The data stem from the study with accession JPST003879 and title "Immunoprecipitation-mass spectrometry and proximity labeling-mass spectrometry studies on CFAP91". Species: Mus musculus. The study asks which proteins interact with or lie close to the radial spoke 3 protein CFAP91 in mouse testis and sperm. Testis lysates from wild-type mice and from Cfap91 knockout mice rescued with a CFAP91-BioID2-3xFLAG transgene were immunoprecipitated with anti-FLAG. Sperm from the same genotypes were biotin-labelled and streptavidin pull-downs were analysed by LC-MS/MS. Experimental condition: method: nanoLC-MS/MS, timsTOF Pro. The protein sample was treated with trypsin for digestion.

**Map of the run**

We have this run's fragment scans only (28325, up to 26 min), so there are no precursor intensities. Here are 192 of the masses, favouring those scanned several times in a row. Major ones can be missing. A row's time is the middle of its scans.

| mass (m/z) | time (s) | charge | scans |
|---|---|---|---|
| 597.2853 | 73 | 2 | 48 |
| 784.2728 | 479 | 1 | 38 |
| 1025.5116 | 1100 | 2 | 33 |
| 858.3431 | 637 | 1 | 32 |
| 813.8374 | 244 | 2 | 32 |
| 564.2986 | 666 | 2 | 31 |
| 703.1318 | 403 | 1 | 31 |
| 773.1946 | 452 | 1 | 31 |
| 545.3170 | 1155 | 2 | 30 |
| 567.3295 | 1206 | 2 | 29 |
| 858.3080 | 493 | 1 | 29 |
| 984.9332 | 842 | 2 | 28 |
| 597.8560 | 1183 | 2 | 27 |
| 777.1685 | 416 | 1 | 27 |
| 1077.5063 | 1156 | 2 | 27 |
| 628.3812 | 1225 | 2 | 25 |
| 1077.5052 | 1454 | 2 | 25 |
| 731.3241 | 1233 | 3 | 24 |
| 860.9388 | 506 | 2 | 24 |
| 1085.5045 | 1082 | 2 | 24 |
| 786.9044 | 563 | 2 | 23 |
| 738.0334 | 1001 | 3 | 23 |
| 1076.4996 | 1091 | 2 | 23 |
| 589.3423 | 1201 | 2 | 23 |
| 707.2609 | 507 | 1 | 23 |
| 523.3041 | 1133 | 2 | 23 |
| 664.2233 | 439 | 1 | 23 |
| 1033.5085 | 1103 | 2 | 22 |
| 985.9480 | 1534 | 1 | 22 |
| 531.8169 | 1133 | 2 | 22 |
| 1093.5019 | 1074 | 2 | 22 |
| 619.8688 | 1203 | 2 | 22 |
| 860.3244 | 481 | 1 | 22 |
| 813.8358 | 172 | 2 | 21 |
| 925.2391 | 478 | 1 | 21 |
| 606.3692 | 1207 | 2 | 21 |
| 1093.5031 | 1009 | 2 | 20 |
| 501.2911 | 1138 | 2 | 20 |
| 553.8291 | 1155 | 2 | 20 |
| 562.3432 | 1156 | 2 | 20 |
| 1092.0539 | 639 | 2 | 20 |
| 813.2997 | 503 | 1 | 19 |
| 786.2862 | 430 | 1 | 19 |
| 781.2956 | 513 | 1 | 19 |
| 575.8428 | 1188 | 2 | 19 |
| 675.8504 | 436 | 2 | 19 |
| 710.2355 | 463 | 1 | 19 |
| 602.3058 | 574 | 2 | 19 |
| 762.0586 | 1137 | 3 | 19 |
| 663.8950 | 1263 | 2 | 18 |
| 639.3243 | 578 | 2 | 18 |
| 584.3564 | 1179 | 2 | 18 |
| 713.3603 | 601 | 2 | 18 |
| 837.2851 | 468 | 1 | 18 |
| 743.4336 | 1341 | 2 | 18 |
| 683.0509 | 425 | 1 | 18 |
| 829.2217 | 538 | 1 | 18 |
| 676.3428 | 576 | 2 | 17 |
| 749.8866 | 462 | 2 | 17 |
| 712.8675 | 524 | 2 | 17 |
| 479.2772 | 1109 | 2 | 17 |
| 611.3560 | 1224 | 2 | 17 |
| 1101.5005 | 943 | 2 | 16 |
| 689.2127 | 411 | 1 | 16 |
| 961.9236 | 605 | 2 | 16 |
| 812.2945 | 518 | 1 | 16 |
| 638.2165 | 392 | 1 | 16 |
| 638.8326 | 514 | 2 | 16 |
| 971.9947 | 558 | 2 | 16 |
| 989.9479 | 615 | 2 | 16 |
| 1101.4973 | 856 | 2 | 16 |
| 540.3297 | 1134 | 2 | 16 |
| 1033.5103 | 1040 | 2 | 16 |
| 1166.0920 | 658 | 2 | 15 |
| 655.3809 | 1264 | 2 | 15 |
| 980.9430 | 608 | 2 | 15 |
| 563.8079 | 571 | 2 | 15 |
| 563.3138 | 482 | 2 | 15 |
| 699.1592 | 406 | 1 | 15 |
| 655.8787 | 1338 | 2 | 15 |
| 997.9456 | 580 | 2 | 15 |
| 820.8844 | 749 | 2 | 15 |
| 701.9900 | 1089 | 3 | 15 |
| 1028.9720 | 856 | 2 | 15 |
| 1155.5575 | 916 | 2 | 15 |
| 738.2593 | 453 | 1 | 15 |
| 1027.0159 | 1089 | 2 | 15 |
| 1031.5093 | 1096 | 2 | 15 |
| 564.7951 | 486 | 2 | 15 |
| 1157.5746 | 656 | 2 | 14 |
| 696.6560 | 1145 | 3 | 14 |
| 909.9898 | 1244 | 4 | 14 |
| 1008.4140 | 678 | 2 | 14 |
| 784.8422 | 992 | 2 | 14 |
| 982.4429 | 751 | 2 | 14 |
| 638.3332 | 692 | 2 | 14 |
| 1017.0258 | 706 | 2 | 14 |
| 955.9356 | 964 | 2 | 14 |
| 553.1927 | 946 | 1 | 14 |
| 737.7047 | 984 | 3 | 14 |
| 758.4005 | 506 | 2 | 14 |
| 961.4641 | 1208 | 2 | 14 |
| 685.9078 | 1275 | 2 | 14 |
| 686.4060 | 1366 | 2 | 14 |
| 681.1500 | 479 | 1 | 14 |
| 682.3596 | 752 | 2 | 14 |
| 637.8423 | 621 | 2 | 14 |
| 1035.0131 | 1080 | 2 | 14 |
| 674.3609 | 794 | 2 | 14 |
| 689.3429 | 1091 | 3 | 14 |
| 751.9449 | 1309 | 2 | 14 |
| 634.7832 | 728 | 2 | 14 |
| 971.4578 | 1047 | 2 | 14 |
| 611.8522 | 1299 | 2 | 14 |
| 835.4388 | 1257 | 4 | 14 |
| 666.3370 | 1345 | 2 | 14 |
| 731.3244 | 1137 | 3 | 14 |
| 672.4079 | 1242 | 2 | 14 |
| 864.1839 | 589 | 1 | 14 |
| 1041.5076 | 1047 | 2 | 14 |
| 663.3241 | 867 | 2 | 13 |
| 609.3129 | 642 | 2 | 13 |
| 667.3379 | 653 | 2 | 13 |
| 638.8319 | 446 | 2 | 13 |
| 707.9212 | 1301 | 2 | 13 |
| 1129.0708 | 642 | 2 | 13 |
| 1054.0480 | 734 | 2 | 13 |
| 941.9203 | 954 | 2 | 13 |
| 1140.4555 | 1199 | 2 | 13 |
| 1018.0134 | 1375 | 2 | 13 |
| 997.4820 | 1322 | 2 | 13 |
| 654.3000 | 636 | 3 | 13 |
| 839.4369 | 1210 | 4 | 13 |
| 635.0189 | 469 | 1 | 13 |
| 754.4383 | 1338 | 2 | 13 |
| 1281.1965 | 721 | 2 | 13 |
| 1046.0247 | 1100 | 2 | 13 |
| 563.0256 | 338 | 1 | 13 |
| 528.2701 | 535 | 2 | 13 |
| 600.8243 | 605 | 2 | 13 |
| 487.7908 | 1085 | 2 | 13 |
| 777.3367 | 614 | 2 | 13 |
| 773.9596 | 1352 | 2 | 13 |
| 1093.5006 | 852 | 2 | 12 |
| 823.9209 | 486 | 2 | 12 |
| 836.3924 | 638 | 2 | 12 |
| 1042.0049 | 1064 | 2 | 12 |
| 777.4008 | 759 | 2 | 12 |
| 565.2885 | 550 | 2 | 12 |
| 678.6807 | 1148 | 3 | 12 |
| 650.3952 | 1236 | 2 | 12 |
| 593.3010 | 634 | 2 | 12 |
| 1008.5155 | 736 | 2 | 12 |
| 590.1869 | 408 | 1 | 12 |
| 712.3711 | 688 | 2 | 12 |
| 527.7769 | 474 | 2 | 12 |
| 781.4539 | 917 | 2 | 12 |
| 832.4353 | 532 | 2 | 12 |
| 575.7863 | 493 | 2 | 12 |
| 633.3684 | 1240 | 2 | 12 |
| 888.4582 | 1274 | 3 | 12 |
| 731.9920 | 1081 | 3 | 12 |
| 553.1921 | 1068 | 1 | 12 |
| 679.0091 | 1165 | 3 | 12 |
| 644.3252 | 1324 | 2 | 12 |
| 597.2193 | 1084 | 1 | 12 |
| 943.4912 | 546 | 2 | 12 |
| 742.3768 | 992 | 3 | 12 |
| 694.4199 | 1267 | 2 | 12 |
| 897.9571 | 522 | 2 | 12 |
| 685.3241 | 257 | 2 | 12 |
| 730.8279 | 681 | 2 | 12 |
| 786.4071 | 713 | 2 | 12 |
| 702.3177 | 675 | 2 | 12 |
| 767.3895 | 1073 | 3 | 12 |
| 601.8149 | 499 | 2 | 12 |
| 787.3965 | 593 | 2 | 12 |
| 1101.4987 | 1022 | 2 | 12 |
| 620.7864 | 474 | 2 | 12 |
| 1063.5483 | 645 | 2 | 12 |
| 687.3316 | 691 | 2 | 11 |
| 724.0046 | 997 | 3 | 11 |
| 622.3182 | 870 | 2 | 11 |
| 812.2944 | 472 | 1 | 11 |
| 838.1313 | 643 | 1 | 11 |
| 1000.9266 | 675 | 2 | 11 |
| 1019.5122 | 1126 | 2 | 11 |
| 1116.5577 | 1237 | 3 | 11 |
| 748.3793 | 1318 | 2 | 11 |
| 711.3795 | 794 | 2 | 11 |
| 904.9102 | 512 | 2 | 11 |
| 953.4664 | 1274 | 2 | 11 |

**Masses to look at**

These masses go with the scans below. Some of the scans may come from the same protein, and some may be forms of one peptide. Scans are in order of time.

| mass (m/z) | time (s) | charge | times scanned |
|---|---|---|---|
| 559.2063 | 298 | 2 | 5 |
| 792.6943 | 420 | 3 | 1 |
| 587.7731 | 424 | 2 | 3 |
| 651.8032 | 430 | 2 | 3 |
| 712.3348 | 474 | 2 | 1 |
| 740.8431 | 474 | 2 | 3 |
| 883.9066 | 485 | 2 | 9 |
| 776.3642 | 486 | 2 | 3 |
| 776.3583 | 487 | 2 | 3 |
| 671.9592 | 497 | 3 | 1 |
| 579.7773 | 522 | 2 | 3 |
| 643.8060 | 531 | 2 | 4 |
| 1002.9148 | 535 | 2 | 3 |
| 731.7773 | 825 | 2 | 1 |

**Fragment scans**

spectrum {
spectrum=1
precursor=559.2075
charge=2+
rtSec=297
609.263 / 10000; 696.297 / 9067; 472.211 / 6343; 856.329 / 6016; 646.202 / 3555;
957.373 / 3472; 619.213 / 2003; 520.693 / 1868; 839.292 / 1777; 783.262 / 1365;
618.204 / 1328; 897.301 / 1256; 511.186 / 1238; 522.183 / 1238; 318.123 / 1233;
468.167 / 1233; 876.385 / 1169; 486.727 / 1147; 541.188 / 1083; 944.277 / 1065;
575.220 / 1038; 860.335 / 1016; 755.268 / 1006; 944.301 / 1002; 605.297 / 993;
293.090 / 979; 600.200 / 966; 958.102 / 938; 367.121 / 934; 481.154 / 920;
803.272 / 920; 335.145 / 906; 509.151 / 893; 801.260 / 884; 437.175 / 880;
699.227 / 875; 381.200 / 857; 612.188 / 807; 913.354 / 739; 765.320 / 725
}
Fragment matches:
mz,ion
609.263,y4
696.297,y5
472.211,y3
856.329,y6
646.202,b5
957.373,y7
839.292,y6-17
783.262,b6
522.183,internal C(cam)SHH
318.123,y2-17
755.268,a6
481.154,a4
335.145,y2
509.151,b4
Top hit: C(cam)TC(cam)SHHC(cam)R (99%)
Source protein: Nuclear transition protein 2 (Tnp2, P11378)

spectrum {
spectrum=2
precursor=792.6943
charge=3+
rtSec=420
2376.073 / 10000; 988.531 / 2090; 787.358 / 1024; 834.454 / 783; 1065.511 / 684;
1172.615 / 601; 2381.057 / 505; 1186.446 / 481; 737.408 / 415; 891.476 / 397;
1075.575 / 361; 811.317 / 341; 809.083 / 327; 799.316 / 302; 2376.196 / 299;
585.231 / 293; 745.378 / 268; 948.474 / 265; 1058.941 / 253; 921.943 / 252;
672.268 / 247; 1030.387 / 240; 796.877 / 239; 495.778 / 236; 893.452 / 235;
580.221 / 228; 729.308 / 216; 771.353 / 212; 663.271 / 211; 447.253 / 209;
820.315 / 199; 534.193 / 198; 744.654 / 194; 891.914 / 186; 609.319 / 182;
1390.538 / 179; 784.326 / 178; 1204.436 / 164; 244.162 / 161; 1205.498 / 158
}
Fragment matches:
mz,ion
2376.073,precursor
988.531,y9
834.454,y7
1172.615,y11
1186.446,b13-18
737.408,y6
891.476,y8
1075.575,y10
811.317,b18-18^2
799.316,b8
948.474,y20-18^2
921.943,y19^2
1030.387,b11
893.452,y18^2
534.193,b5
1204.436,b13
244.162,y2
Top hit: SC(cam)SQAGHAGSSSSPSPGPPMKHPK (90%)
Source protein: Nuclear transition protein 2 (Tnp2, P11378)

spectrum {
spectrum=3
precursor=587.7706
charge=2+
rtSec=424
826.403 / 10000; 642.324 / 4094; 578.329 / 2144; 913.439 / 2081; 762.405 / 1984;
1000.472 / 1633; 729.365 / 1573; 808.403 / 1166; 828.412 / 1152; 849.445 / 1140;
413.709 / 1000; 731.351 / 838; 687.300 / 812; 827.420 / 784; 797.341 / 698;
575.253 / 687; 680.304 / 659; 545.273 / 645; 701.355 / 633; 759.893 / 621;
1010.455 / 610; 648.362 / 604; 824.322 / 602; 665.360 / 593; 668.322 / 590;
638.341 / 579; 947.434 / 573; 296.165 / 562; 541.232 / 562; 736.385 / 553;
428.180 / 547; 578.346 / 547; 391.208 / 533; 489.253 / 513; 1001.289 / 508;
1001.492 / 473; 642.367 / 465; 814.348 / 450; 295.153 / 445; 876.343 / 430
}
Fragment matches:
mz,ion
826.403,y8
642.324,y6
578.329,y6-64
913.439,y9
762.405,y8-64
1000.472,y10
729.365,y7
808.403,y8-18
849.445,y9-64
413.709,y8^2
687.300,b8
545.273,y5
665.360,y7-64
428.180,b5-18
Top hit: SSSSPSPGPPM(ox)K (85%); else something else (15%)
Source protein: Nuclear transition protein 2 (Tnp2, P11378)

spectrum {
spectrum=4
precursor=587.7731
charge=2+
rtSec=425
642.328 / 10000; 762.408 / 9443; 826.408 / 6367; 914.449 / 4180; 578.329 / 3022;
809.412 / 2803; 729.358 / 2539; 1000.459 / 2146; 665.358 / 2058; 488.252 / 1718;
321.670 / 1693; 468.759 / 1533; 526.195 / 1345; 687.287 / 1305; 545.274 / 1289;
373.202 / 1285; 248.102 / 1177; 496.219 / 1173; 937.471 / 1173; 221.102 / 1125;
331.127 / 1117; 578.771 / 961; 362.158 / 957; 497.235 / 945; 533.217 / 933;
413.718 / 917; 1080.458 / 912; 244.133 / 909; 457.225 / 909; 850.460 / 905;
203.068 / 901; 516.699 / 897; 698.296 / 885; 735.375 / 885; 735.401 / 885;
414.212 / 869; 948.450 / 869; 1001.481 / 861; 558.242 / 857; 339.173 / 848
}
Same precursor as scan 3 and at about the same time. Shared peaks include scan 3's b8, y5, y6, y7, y8 and y10.
Fragment matches:
mz,ion
642.328,y6
762.408,y8-64
826.408,y8
578.329,y6-64
729.358,y7
1000.459,y10
665.358,y7-64
488.252,y4
321.670,y6^2
687.287,b8
545.274,y5
496.219,internal PGPPM(ox)
331.127,b4-18
578.771,precursor-18^2
533.217,b6
457.225,y9^2
Top hit: SSSSPSPGPPM(ox)K (90%)
Source protein: Nuclear transition protein 2 (Tnp2, P11378)

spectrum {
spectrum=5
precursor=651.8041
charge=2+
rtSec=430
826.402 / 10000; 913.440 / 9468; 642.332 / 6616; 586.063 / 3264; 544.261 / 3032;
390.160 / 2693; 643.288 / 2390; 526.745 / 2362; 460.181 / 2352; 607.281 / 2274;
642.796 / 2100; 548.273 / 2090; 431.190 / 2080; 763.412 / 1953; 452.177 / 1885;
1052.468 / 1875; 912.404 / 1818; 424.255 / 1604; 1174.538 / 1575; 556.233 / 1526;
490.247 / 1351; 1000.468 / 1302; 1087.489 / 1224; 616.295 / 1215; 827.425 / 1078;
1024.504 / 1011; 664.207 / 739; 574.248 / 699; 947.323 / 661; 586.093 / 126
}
Compared with scan 4, this peptide measures about 128.06 Da heavier. Recurring here: that scan's y6, y8 and y10.
Fragment matches:
mz,ion
826.402,y8
913.440,y9
642.332,y6
544.261,y11^2
390.160,b5
643.288,precursor-17^2
607.281,y13-18^2
642.796,precursor-18^2
912.404,b11
424.255,y4-64
1174.538,y12
556.233,b7-18
1000.468,y10
1087.489,y11
616.295,y13^2
574.248,b7
Top hit: AGSSSSPSPGPPM(ox)K (50%); else AGSSSSPSP(ox)GPPMK (40%)
The doubt is over which residue is modified.
Source protein: Nuclear transition protein 2 (Tnp2, P11378)

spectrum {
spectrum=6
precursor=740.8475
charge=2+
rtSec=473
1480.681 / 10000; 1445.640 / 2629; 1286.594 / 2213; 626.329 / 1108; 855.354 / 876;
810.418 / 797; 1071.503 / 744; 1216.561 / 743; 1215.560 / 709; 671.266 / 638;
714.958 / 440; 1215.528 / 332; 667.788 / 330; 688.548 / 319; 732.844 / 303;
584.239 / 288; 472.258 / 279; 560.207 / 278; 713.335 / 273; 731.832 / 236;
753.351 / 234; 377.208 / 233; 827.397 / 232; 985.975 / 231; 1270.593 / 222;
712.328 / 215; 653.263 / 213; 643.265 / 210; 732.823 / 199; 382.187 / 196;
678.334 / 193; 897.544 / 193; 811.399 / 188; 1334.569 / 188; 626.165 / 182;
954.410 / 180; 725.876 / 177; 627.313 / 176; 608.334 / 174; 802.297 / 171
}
Fragment matches:
mz,ion
1480.681,precursor
1286.594,y14
626.329,y6
855.354,b10
810.418,y8
1071.503,y11
1216.561,y13 isotope
1215.560,y13
671.266,b8
667.788,b15^2
584.239,b7
472.258,y4
731.832,precursor-18^2
712.328,y15^2
653.263,b8-18
1334.569,b15
Top hit: GHAGSSSSPSPGPPMK (99%)
Source protein: Nuclear transition protein 2 (Tnp2, P11378)

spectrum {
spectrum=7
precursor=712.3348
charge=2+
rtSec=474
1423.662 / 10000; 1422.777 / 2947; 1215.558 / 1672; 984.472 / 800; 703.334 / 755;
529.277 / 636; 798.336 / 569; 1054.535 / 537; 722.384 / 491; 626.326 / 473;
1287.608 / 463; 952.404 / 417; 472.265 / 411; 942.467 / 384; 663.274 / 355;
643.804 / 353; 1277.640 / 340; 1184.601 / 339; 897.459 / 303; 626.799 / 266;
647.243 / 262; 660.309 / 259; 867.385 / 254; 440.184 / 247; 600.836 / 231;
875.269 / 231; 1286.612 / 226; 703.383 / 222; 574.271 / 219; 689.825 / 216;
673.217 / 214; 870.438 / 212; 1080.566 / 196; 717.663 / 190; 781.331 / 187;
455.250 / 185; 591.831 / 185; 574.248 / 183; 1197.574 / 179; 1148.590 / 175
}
Against scan 6, this peptide measures about 57.03 Da lighter. Shared peaks include scan 6's y4, y6, y13 and y14. Moved by the same mass: scan 6's b10 to 798.336 (b9 here).
Fragment matches:
mz,ion
1423.662,precursor
1215.558,y13
984.472,y10
703.334,precursor-18^2
529.277,y5
798.336,b9
626.326,y6
952.404,b11
472.265,y4
643.804,y14^2
897.459,y9
440.184,b5
1286.612,y14
1197.574,y13-18
Top hit: HAGSSSSPSPGPPMK (99%)
Source protein: Nuclear transition protein 2 (Tnp2, P11378)

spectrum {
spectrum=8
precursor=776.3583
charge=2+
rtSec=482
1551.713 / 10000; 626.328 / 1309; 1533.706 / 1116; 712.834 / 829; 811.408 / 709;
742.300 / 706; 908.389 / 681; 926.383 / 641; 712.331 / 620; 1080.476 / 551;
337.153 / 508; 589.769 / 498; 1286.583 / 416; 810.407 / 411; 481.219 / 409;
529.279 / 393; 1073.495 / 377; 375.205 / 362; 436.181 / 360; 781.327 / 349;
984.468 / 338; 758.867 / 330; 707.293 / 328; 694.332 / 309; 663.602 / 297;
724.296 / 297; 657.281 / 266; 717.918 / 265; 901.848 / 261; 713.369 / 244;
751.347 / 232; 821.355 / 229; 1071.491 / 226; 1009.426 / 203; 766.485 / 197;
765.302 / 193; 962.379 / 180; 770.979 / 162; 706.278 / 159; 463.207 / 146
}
Relative to scan 6, the neutral mass is about 71.02 Da heavier. The peaks in common include that scan's y6, y8, y11, y14 and y15^2. Shifted by that mass: scan 6's b8 to 742.300 (b9 here), b10 to 926.383 (b11 here).
Fragment matches:
mz,ion
1551.713,precursor
626.328,y6
712.834,y15^2 isotope
742.300,b9
908.389,b11-18
926.383,b11
712.331,y15^2
1080.476,b13
337.153,b4
1286.583,y14
810.407,y8
481.219,b6
529.279,y5
375.205,y3
984.468,y10
724.296,b9-18
713.369,y7
821.355,b10-18
1071.491,y11
463.207,b6-18
Top hit: AGHAGSSSSPSPGPPMK (99%)
Source protein: Nuclear transition protein 2 (Tnp2, P11378)

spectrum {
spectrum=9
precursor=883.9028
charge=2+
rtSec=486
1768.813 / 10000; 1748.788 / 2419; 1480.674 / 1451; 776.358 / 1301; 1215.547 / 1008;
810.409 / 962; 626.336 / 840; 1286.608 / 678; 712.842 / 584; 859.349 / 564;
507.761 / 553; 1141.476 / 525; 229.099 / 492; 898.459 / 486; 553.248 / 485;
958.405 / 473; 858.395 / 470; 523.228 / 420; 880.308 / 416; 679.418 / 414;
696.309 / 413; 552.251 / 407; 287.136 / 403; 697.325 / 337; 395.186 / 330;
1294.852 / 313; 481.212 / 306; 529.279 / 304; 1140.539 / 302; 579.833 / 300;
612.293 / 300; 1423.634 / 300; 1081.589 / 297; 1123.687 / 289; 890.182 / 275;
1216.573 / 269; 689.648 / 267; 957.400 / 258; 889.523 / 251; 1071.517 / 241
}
Compared with scan 8, the neutral mass is about 215.09 Da heavier. Shared peaks include that scan's y5, y6, y8 and y14. Shifted by that mass: scan 8's b4 to 552.251 (b6 here), b6 to 696.309 (b8 here), b9 to 957.400 (b11 here), b11 to 1141.476 (b13 here).
Fragment matches:
mz,ion
1480.674,y16
776.358,y17^2
1215.547,y13
810.409,y8
626.336,y6
1286.608,y14
1141.476,b13
696.309,b8
552.251,b6
287.136,b3
481.212,b5
529.279,y5
1140.539,y12-18
957.400,b11
1071.517,y11
Top hit: SQAGHAGSSSSPSPGPPMK (90%)
Source protein: Nuclear transition protein 2 (Tnp2, P11378)

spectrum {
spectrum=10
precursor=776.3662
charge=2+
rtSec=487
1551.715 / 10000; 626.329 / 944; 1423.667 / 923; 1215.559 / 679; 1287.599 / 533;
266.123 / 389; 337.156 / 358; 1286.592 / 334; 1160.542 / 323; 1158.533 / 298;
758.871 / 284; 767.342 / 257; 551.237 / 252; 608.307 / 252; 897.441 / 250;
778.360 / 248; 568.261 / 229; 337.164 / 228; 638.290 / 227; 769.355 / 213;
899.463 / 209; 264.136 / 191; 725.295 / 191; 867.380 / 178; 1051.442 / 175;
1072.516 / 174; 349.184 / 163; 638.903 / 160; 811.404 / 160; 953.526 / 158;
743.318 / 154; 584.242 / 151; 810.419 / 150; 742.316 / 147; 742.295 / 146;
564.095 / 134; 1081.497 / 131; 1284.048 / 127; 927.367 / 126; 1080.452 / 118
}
The same precursor as scan 8 and at about the same time. The peaks in common include scan 8's b9, b13, y6, y8 and y14.
Fragment matches:
mz,ion
1551.715,precursor
626.329,y6
1423.667,y15
1215.559,y13
266.123,b3
1286.592,y14
1158.533,y12
767.342,precursor-18^2
897.441,y9
337.164,b4
349.184,internal PGPP
810.419,y8
742.316,b9
1080.452,b13
Top hit: AGHAGSSSSPSPGPPMK (99%)
Source protein: Nuclear transition protein 2 (Tnp2, P11378)

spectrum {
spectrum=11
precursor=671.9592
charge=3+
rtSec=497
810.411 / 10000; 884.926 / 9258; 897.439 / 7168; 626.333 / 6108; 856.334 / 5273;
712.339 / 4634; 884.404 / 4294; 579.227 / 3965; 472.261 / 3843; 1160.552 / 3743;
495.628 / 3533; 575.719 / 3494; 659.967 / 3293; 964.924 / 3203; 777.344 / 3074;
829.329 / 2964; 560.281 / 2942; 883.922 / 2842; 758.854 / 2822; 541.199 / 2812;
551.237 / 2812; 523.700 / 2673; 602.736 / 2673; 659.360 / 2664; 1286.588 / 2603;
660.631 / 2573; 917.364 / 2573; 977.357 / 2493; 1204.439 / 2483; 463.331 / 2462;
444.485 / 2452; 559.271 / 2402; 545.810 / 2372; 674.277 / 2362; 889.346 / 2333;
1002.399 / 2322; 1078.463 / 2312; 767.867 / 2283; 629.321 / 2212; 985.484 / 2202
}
Relative to scan 9, the neutral mass is about 247.06 Da heavier. The peaks in common include scan 9's y6, y8 and y14.
Fragment matches:
mz,ion
810.411,y8
897.439,y9
626.333,y6
856.334,b9
712.339,y15^2
472.261,y4
883.922,y19^2
602.736,b13^2
1286.588,y14
Top hit: SC(cam)SQAGHAGSSSSPSPGPPMK (90%)
Source protein: Nuclear transition protein 2 (Tnp2, P11378)

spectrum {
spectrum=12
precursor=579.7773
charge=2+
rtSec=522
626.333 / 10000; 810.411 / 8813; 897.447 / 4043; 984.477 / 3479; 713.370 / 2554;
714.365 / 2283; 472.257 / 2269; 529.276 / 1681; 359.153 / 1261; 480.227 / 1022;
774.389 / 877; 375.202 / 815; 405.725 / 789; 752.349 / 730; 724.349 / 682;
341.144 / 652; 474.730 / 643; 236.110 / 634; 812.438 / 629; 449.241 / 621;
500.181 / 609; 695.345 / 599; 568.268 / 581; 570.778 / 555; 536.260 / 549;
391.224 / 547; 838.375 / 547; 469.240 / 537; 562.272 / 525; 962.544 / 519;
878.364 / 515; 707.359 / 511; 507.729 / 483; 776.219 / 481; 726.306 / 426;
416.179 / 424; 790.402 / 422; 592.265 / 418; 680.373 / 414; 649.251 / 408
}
Relative to scan 3, the neutral mass is about 15.99 Da lighter. Moved by the same mass: scan 3's y5 to 529.276, y6 to 626.333, y7 to 713.370, y8 to 810.411, y9 to 897.447.
Fragment matches:
mz,ion
626.333,y6
810.411,y8
897.447,y9
984.477,y10
713.370,y7
472.257,y4
529.276,y5
359.153,internal SSSP
480.227,internal PGPPM
375.202,y3
695.345,y7-18
570.778,precursor-18^2
536.260,y11^2
Top hit: SSSSPSPGPPMK (99%)
Source protein: Nuclear transition protein 2 (Tnp2, P11378)

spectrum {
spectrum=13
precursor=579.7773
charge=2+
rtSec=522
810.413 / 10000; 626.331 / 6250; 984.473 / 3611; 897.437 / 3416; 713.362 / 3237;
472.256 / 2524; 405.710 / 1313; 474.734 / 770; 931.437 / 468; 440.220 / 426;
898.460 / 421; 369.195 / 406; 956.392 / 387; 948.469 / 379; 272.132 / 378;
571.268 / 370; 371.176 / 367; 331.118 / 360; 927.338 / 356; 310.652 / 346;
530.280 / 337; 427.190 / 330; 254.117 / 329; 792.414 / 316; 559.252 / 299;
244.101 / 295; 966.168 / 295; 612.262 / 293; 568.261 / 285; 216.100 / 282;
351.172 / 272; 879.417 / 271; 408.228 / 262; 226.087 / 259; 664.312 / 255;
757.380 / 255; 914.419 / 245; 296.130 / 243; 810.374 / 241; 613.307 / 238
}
Same precursor as scan 12 and at about the same time. Recurring here: that scan's y4, y6, y7, y8, y9 and y10.
Fragment matches:
mz,ion
810.413,y8
626.331,y6
984.473,y10
897.437,y9
713.362,y7
472.256,y4
405.710,y8^2
440.220,y9-18^2
331.118,b4-18
612.262,b7-18
Top hit: SSSSPSPGPPMK (99%)
Source protein: Nuclear transition protein 2 (Tnp2, P11378)

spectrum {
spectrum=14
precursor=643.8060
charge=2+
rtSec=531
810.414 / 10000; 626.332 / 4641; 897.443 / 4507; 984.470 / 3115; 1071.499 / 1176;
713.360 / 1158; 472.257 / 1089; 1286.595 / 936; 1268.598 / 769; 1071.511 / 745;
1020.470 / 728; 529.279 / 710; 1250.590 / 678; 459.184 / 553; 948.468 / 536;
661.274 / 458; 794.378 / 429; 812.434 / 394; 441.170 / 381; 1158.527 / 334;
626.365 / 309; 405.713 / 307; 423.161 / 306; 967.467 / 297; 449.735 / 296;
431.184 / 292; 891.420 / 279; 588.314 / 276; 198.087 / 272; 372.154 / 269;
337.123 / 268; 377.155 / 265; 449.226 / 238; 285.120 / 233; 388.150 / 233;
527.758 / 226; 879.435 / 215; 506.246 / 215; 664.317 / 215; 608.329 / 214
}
Compared with scan 12, this peptide measures about 128.06 Da heavier. The peaks in common include scan 12's y4, y5, y6, y7, y8, y9 and y10.
Fragment matches:
mz,ion
810.414,y8
626.332,y6
897.443,y9
984.470,y10
713.360,y7
472.257,y4
1286.595,precursor
1071.511,y11
529.279,y5
459.184,b6-18
661.274,b8
1158.527,y12
405.713,y8^2
967.467,y10-17
198.087,b3-18
372.154,b5-18
449.226,y9^2
285.120,b4-18
879.435,y9-18
Top hit: AGSSSSPSPGPPMK (99%)
Source protein: Nuclear transition protein 2 (Tnp2, P11378)

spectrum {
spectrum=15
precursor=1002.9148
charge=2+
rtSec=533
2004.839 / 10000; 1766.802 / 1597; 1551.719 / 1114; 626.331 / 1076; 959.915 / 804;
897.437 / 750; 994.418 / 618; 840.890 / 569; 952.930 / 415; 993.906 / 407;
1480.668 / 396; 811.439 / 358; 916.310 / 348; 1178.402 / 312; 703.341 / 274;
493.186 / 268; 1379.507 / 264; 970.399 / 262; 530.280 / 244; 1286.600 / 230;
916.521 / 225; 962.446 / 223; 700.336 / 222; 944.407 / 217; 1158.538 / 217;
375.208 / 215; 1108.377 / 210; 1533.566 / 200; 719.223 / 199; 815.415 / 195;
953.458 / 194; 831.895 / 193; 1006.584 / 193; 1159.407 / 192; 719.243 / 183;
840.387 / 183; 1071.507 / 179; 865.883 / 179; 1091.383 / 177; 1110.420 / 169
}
Compared with scan 11, the neutral mass is about 9.04 Da lighter. The peaks in common include scan 11's y6, y9 and y14.
Fragment matches:
mz,ion
2004.839,precursor
1766.802,y19
1551.719,y17
626.331,y6
897.437,y9
994.418,precursor-17^2
993.906,precursor-18^2
1480.668,y16
916.310,b10-18
1178.402,b13-17
703.341,y15-18^2
1379.507,b15
1286.600,y14
1158.538,y12
375.208,y3
1108.377,b12
1533.566,b17
831.895,y18-17^2
719.243,b7
840.387,y18^2
1071.507,y11
1091.383,b12-17
Top hit: SC(triox)SQAGHAGSSSSPSPGPPMK (85%); else something else (15%)
Source protein: Nuclear transition protein 2 (Tnp2, P11378)

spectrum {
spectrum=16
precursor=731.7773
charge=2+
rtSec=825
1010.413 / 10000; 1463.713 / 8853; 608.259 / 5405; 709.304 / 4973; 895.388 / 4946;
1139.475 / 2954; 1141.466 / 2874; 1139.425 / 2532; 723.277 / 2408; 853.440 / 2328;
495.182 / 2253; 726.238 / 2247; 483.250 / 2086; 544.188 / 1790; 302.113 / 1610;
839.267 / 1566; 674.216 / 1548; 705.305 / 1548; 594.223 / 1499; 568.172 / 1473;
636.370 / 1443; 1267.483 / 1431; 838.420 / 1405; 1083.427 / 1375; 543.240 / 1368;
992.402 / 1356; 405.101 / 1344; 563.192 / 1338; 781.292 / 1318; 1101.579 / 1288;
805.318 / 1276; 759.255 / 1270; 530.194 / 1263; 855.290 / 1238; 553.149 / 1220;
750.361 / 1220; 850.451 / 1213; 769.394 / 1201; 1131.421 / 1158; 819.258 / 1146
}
Fragment matches:
mz,ion
1010.413,y7
608.259,y4
709.304,y5
895.388,y6
1139.475,y8
723.277,precursor-17^2
495.182,y3
302.113,internal DW
568.172,b4
992.402,y7-18
855.290,b6
Top hit: YC(cam)EDWTIC(cam)C(cam)R (99%)
Source protein: Beta-defensin 43 (Defb43, Q30KM9)

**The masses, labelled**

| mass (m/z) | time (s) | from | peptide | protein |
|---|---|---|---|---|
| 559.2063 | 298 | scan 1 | C(cam)TC(cam)SHHC(cam)R | Tnp2 |
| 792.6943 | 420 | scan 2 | SC(cam)SQAGHAGSSSSPSPGPPMKHPK | Tnp2 |
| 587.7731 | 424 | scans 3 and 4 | SSSSPSPGPPM(ox)K | Tnp2 |
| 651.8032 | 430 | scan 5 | AGSSSSPSPGPPM(ox)K (site uncertain) | Tnp2 |
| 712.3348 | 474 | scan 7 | HAGSSSSPSPGPPMK | Tnp2 |
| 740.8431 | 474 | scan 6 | GHAGSSSSPSPGPPMK | Tnp2 |
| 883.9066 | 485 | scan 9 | SQAGHAGSSSSPSPGPPMK | Tnp2 |
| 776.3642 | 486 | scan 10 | AGHAGSSSSPSPGPPMK | Tnp2 |
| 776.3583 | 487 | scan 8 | AGHAGSSSSPSPGPPMK | Tnp2 |
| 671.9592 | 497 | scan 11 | SC(cam)SQAGHAGSSSSPSPGPPMK | Tnp2 |
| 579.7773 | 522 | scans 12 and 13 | SSSSPSPGPPMK | Tnp2 |
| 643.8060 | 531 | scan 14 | AGSSSSPSPGPPMK | Tnp2 |
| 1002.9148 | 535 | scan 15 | SC(triox)SQAGHAGSSSSPSPGPPMK | Tnp2 |
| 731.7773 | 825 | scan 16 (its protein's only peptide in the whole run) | YC(cam)EDWTIC(cam)C(cam)R | Defb43 (rests on one peptide) |

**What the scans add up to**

- Scans 1, 2, 3, 4, 5, 6, 7, 8, 9, 10, 11, 12, 13, 14 and 15: 9 peptides of Nuclear transition protein 2 (Tnp2, P11378). These scans cover residues 32-63 of its 117 residues.